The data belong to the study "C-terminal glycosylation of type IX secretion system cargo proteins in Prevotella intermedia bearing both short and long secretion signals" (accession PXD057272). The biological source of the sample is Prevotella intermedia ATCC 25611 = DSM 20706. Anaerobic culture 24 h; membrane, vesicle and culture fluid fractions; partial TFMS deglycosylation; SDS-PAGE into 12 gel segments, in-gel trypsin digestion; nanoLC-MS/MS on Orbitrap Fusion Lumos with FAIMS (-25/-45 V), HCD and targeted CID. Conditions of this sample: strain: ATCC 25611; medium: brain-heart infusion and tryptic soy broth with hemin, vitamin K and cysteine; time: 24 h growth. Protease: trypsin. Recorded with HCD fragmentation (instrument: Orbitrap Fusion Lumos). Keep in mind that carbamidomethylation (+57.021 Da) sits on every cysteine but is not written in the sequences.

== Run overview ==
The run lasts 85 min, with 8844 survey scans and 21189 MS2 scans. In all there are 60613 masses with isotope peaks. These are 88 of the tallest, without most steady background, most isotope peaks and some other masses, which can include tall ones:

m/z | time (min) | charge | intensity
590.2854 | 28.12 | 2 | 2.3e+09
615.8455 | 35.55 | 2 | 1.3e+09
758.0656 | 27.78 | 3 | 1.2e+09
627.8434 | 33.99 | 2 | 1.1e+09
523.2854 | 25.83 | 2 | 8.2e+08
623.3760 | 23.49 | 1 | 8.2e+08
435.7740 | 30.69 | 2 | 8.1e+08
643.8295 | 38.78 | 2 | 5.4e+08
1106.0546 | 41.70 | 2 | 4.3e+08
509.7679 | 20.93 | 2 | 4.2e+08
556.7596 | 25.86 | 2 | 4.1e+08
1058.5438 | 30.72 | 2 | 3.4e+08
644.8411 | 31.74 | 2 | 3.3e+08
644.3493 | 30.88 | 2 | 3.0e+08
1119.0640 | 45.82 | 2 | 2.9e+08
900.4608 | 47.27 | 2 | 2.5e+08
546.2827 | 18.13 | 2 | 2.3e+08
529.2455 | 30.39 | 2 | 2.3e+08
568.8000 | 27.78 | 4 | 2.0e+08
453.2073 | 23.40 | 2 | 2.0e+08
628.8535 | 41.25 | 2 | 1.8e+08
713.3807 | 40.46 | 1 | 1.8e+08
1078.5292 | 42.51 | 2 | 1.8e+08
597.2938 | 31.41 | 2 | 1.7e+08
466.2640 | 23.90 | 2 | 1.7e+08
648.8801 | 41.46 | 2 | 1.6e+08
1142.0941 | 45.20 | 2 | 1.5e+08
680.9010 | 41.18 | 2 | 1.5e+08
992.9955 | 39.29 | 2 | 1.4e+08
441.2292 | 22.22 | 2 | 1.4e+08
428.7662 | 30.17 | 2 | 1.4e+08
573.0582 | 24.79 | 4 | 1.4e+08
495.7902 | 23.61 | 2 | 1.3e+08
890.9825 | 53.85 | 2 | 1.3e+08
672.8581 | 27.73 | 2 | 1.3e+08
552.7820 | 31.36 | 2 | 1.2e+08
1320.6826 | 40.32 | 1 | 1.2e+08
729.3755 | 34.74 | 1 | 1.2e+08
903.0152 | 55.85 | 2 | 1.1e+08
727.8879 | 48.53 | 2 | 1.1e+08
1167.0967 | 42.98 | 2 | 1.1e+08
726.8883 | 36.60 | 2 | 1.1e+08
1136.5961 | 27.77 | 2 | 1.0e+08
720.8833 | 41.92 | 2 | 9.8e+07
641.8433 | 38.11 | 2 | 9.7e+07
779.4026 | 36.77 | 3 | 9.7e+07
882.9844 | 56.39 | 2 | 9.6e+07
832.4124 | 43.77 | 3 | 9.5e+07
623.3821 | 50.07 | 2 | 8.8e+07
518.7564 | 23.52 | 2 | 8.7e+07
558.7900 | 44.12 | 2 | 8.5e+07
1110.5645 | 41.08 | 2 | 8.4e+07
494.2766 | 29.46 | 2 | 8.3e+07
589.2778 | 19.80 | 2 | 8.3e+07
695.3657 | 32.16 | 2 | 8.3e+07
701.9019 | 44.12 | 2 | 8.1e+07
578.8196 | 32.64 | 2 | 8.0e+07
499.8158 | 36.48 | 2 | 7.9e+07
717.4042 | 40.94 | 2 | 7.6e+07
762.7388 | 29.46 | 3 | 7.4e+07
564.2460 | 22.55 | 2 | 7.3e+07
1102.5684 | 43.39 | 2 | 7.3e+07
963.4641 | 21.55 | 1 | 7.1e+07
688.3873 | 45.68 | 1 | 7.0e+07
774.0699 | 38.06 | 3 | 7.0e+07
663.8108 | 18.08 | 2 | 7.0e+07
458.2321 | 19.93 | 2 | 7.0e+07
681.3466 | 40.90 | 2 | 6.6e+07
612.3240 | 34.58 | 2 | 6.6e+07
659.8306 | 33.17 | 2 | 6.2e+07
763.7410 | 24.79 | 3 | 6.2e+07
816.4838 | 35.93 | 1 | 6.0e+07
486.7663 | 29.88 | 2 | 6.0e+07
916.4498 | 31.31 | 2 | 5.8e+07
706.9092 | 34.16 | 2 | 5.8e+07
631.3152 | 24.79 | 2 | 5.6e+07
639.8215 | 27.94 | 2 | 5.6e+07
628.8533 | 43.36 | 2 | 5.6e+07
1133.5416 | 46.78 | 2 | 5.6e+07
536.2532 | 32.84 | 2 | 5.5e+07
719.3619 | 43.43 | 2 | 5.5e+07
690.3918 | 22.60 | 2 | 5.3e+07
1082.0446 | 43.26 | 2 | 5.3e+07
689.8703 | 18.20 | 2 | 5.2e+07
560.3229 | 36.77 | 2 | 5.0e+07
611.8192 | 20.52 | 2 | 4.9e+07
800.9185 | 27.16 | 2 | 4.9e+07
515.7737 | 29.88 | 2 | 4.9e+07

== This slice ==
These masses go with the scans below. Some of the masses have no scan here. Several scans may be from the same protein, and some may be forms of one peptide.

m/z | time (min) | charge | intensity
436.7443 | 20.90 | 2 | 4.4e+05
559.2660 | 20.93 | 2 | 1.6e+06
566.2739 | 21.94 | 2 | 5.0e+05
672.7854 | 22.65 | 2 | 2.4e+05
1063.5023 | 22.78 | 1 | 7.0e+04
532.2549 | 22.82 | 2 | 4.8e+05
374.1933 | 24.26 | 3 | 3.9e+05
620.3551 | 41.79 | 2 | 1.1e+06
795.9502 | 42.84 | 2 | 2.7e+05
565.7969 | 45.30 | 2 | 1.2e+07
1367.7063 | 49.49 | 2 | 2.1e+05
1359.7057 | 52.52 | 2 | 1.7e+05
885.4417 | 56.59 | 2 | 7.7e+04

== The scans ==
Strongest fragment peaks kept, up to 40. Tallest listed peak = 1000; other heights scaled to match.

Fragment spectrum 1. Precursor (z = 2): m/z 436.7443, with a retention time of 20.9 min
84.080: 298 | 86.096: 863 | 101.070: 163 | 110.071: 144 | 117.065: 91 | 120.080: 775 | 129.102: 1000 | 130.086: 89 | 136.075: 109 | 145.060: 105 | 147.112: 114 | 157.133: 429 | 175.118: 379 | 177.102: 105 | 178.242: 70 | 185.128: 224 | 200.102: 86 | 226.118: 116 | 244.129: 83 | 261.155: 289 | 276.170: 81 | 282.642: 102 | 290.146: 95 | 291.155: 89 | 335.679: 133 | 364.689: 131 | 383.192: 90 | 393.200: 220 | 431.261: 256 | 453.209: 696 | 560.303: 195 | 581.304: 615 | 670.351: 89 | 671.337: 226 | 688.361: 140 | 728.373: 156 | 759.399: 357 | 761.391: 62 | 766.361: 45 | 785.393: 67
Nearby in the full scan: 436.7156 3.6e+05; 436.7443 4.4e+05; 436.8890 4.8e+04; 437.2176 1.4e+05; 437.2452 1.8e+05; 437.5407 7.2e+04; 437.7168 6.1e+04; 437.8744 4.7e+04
Assignments:
147.11,y1 +K
261.16,y2 +N
431.26,y4 +GI
560.30,y5 +E
688.36,y6 +Q
759.40,y7 +A
185.13,b2 +LA
129.10,y1-H2O
130.09,y1-NH3
244.13,y2-NH3
670.35,y6-H2O
671.34,y6-NH3
335.68,y6-H2O^2+
157.13,a2
84.08,immonium K-NH3
86.10,immonium L/I
101.07,immonium Q
Potential peptides: {"LAQEGINK": "confident"}

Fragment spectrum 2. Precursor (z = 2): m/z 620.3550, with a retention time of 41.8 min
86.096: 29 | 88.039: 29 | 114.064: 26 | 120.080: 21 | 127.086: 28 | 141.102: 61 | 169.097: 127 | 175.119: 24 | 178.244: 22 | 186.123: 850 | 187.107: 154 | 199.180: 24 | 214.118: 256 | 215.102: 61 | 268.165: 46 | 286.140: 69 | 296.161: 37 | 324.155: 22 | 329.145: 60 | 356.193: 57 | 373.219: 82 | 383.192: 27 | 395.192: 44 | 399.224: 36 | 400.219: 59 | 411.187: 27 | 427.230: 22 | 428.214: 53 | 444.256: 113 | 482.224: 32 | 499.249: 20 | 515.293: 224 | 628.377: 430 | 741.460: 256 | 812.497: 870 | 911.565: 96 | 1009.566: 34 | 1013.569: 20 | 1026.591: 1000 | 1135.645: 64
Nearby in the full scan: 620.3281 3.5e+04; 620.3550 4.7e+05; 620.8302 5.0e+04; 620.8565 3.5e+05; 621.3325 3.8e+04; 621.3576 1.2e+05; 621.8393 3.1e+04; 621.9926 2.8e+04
Assignments:
175.12,y1 +R
373.22,y3 +PT
444.26,y4 +A
515.29,y5 +A
628.38,y6 +L
741.46,y7 +I
812.50,y8 +A
911.57,y9 +V
1026.59,y10 +D
214.12,b2 +NV
329.15,b3 +D
428.21,b4 +V
499.25,b5 +A
356.19,y3-NH3
427.23,y4-NH3
1009.57,y10-NH3
411.19,b4-NH3
482.22,b5-NH3
186.12,a2
400.22,a4
141.10,AP-CO internal
169.10,AP internal
187.11,VD-CO internal
215.10,VD internal
286.14,DVA internal
399.22,DVAI internal
86.10,immonium L/I
88.04,immonium D
Potential peptides: {"NVDVAILAAPTR": "confident"}

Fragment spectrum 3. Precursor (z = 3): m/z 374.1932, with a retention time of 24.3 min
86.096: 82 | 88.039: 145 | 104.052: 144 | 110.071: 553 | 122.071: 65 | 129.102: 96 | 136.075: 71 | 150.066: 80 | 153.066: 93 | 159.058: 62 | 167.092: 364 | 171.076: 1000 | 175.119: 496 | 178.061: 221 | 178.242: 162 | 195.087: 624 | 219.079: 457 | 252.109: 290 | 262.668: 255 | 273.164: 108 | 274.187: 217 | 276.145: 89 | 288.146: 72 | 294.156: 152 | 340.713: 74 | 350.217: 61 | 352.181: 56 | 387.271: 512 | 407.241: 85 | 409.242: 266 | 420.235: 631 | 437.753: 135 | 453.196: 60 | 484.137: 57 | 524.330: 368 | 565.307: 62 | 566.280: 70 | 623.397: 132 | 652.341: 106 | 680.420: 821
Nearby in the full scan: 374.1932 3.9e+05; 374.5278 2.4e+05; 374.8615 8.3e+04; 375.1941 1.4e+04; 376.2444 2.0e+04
Assignments:
175.12,y1 +R
274.19,y2 +V
387.27,y3 +L
524.33,y4 +H
262.67,y4^2+
623.40,y5 +V
680.42,y6 +G
340.71,y6^2+
409.24,y7^2+ +H
273.16,y7^3+
437.75,y8^2+ +G
88.04,a1
219.08,a2
167.09,GH-CO internal
195.09,GH internal
252.11,GHG internal
294.16,HGV internal
350.22,VHL internal
407.24,GVHL internal
86.10,immonium L/I
104.05,immonium M
110.07,immonium H
Potential peptides: {"DMGHGVHLVR": "confident"}

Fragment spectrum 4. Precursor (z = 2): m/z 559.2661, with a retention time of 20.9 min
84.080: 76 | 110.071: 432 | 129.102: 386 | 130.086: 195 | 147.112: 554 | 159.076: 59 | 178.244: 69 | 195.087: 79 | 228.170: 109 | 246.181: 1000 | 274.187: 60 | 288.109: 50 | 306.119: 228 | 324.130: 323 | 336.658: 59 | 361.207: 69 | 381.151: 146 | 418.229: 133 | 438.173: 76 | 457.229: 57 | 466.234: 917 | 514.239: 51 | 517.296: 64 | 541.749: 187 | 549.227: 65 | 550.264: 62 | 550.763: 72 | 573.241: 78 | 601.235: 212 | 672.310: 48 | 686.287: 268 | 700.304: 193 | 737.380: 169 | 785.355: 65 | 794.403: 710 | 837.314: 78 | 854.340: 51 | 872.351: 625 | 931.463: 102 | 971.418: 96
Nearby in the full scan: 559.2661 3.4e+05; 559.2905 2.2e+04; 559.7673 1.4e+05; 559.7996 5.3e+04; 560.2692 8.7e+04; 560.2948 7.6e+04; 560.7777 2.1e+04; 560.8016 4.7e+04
Assignments:
147.11,y1 +K
246.18,y2 +V
361.21,y3 +D
418.23,y4 +G
517.30,y5 +V
737.38,y7 +GY
794.40,y8 +G
931.46,y9 +H
466.23,y9^2+
324.13,b3 +GEH
381.15,b4 +G
438.17,b5 +G
601.24,b6 +Y
700.30,b7 +V
872.35,b9 +GD
971.42,b10 +V
129.10,y1-H2O
130.09,y1-NH3
228.17,y2-H2O
457.23,y9-H2O^2+
306.12,b3-H2O
854.34,b9-H2O
159.08,a2
573.24,a6
672.31,a7
550.26,precursor-H2O^2+
195.09,HG internal
84.08,immonium K-NH3
110.07,immonium H
550.76,precursor-H2O^2+ isotope
Potential peptides: {"GEHGGYVGDVK": "confident"}

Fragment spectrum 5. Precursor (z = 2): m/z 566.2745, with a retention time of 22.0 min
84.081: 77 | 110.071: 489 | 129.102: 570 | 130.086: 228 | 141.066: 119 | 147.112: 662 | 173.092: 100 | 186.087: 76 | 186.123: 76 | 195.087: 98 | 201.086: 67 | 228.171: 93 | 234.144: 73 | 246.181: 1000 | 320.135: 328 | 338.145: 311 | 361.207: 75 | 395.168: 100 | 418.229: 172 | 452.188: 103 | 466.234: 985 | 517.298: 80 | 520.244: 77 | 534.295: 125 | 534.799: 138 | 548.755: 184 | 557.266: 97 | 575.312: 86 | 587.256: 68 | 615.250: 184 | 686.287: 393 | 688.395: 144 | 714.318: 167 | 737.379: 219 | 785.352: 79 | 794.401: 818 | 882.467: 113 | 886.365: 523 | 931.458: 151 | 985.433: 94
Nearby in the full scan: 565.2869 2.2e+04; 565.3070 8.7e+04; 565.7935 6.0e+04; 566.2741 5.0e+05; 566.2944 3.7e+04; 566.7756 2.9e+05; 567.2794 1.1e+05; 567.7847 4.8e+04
Compared with scan 4, the neutral mass is about 14.02 Da heavier. Recurring here: that scan's y2, y3, y4, y5, y7, y8, y9 and y9^2+. Moved by the same mass: that scan's b3 to 338.15, b4 to 395.17, b5 to 452.19, b6 to 615.25, b7 to 714.32.
Assignments:
147.11,y1 +K
246.18,y2 +V
361.21,y3 +D
418.23,y4 +G
517.30,y5 +V
737.38,y7 +GY
794.40,y8 +G
931.46,y9 +H
466.23,y9^2+
201.09,b2 +GE(+14.02)
338.15,b3 +H
395.17,b4 +G
452.19,b5 +G
615.25,b6 +Y
714.32,b7 +V
886.37,b9 +GD
985.43,b10 +V
129.10,y1-H2O
130.09,y1-NH3
228.17,y2-H2O
320.14,b3-H2O
173.09,a2
587.26,a6
557.27,precursor-H2O^2+
195.09,HG internal
84.08,immonium K-NH3
110.07,immonium H
Potential peptides: {"GE(+14.02)HGGYVGDVK": "fairly confident"}

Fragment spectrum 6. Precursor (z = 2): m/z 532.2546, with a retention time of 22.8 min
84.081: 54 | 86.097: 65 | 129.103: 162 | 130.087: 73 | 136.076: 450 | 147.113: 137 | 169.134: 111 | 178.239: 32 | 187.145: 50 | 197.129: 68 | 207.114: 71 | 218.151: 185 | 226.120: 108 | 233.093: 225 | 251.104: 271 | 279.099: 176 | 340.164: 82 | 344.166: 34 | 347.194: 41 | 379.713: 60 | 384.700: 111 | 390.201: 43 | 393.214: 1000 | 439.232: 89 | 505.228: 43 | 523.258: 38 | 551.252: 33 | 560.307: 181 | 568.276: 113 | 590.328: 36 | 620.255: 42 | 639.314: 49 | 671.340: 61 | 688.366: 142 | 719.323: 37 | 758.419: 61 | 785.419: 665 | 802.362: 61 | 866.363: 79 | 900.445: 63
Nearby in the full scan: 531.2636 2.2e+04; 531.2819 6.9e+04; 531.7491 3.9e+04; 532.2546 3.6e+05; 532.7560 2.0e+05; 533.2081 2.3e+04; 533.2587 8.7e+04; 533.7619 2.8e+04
Assignments:
147.11,y1 +K
218.15,y2 +A
347.19,y3 +E
560.31,y5 +NV
688.37,y6 +Q
785.42,y7 +P
393.21,y7^2+
900.45,y8 +D
279.10,b2 +YD
129.10,y1-H2O
130.09,y1-NH3
671.34,y6-NH3
384.70,y7-NH3^2+
251.10,a2
523.26,precursor-H2O^2+
226.12,PQ internal
340.16,PQN internal
439.23,PQNV internal
568.28,PQNVE internal
639.31,PQNVEA internal
84.08,immonium K-NH3
136.08,immonium Y
Potential peptides: {"YDPQNVEAK": "confident"}

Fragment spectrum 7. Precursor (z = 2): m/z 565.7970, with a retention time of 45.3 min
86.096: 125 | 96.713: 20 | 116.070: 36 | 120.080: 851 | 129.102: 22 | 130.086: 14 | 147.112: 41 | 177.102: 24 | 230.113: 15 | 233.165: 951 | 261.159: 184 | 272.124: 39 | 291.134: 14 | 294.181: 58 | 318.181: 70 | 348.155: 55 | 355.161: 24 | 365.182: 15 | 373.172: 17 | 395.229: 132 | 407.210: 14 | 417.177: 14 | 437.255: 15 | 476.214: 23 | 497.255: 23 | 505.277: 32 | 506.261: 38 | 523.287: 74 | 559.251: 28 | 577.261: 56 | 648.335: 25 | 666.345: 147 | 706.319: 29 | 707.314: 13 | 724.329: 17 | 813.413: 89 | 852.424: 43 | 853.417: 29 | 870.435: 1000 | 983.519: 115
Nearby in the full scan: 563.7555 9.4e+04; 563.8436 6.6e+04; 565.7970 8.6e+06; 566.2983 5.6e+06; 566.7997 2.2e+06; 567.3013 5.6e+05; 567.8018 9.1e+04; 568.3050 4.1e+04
Assignments:
147.11,y1 +K
294.18,y2 +F
395.23,y3 +T
870.44,y8
261.16,b2 +IF
505.28,b4 +PF
129.10,y1-H2O
130.09,y1-NH3
852.42,y8-H2O
233.17,a2
476.21,PFSGS internal
577.26,PFSGST internal
86.10,immonium L/I
120.08,immonium F
Potential peptides: {"IFPFSGSTFK": "leaning"}

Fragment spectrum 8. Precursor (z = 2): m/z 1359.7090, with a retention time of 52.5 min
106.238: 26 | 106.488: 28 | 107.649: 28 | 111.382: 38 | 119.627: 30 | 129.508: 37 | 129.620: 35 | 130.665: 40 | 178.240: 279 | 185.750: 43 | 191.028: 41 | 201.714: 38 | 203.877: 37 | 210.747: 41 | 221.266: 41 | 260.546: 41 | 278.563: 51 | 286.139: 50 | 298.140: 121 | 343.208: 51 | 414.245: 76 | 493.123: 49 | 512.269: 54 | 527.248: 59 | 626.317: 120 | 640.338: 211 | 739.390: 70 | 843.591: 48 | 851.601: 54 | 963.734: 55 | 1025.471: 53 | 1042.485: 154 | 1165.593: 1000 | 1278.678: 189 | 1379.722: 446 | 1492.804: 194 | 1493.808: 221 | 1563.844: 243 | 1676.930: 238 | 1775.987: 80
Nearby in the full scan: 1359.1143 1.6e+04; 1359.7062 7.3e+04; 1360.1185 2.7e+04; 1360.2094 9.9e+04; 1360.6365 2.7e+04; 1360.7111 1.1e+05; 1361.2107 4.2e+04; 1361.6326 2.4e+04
Assignments:
343.21,y3 +PAR
414.25,y4 +A
640.34,y6 +PE
1165.59,y12
1278.68,y13 +I
1379.72,y14 +T
1492.80,y15 +L
1563.84,y16 +A
1676.93,y17 +L
1775.99,y18 +V
286.14,b3 +IGD
1042.49,b10
298.14,PAE internal
527.25,PAETQ internal
626.32,PAETQV internal
1493.81,y15 isotope
Potential peptides: {"IGDMPAETQVLALTIPANTAAPEAPAR": "fairly confident"}

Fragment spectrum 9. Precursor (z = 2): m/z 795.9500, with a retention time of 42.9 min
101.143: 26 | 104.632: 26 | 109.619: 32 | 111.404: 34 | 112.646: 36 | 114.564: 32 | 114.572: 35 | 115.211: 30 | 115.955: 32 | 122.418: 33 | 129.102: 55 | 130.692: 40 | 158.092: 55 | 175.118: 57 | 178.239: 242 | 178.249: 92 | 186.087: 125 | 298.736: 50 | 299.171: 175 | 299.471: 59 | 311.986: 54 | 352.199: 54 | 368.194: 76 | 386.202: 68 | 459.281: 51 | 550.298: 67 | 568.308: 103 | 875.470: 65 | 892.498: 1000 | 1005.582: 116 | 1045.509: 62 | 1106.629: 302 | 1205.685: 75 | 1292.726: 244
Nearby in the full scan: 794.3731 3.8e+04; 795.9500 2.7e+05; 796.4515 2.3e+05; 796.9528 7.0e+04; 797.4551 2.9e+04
Assignments:
175.12,y1 +R
892.50,y8
1005.58,y9 +I
1106.63,y10 +T
1292.73,y12 +SV
186.09,b2 +NA
299.17,b3 +L
386.20,b4 +S
875.47,y8-NH3
368.19,b4-H2O
568.31,b6-H2O
158.09,a2
Potential peptides: {"NALSVTIPLGE(+14.02)GIHR": "leaning"}

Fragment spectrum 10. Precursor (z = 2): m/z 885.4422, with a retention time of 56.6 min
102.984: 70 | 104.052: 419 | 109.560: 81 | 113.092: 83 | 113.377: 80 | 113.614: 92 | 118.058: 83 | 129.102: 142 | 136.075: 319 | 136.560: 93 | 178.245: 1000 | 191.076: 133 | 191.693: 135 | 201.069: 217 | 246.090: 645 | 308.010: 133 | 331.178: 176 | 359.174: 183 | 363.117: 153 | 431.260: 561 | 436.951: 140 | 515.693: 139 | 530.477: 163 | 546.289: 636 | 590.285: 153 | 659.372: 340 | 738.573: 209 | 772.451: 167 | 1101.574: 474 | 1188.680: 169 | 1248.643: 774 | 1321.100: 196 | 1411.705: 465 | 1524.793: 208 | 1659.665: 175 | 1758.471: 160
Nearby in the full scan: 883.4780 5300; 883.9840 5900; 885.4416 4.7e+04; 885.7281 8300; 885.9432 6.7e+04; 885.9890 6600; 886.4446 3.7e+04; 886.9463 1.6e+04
Assignments:
1248.64,y11
1411.71,y12 +Y
1524.79,y13 +L
246.09,b2 +MN
359.17,b3 +L
331.18,a3
104.05,immonium M
136.08,immonium Y
Potential peptides: {"MNLYLNGVEDFSIVR": "doubtful"}

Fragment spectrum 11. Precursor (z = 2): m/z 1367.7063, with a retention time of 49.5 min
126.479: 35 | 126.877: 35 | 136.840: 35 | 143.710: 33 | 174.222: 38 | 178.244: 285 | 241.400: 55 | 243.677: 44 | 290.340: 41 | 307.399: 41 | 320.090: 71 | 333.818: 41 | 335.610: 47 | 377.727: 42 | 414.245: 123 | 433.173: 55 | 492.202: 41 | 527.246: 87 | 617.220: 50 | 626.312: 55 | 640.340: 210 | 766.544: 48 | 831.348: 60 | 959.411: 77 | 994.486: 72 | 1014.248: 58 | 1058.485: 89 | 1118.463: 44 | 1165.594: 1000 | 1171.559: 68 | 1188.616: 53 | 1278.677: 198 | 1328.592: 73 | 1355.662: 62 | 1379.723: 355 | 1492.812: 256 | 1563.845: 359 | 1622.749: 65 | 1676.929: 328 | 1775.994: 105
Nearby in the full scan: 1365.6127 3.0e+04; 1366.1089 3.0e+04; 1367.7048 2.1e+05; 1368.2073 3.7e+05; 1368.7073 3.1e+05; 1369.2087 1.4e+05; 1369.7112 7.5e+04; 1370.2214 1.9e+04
Relative to scan 8, the neutral mass is about 15.99 Da heavier. Recurring here: that scan's y6, y12, y13, y14, y15, y16, y17 and y18. Shifted by that mass: scan 8's b10 to 1058.49.
Assignments:
414.25,y4
640.34,y6 +PE
1165.59,y12
1278.68,y13 +I
1379.72,y14 +T
1492.81,y15 +L
1563.85,y16 +A
1676.93,y17 +L
1775.99,y18 +V
433.17,b4
831.35,b8
959.41,b9 +Q
1058.49,b10 +V
1171.56,b11 +L
994.49,b10-CH4SO
320.09,GDM(+15.99) internal
527.25,PAETQ internal
626.31,PAETQV internal
Potential peptides: {"IGDM(+15.99)PAETQVLALTIPANTAAPEAPAR": "fairly confident"}

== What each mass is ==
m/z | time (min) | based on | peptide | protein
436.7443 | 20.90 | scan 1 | LAQEGINK | valS
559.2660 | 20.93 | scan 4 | GEHGGYVGDVK | Adhesin (A0AAJ3RGY1)
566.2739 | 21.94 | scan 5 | GE(+14.02)HGGYVGDVK | Adhesin (A0AAJ3RGY1)
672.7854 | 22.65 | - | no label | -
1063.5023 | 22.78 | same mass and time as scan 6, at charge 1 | YDPQNVEAK | valS
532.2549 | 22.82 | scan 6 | YDPQNVEAK | valS
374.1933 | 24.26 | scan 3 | DMGHGVHLVR | Meso-diaminopimelate D-dehydrogenase (A0A0S3UJ72)
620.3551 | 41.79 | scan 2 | NVDVAILAAPTR | Meso-diaminopimelate D-dehydrogenase (A0A0S3UJ72)
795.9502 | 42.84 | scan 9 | NALSVTIPLGE(+14.02)GIHR (uncertain) | Meso-diaminopimelate D-dehydrogenase (A0A0S3UJ72), if the peptide is right
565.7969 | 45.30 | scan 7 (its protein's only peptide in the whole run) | IFPFSGSTFK (uncertain) | Uncharacterized protein (A0A2G9IGA7), if the peptide is right (rests on one peptide)
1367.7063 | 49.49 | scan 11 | IGDM(+15.99)PAETQVLALTIPANTAAPEAPAR | a variant or close relative of Adhesin (A0AAJ3RGY1)
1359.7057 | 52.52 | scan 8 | IGDMPAETQVLALTIPANTAAPEAPAR | a variant or close relative of Adhesin (A0AAJ3RGY1)
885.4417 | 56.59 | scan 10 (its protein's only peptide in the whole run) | MNLYLNGVEDFSIVR (only a guess) | site-specific DNA-methyltransferase (adenine-specific) (A0A2G8IA98), if the peptide is right (rests on one peptide)

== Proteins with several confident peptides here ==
- Scans 1 and 6: 2 peptides of Valine--tRNA ligase (valS, A0AAJ3VC00). These scans cover residues 7-15 and 95-102 of its 897 residues.
- Scans 2 and 3: 2 peptides of Meso-diaminopimelate D-dehydrogenase (CLI71_10825, A0A0S3UJ72). These scans cover residues 60-71 and 224-233 of its 299 residues. Scan 9 may belong here too.
- Scans 4, 5, 8 and 11: 2 peptides of Adhesin (CTI16_09710, A0AAJ3RGY1) or of its close relatives.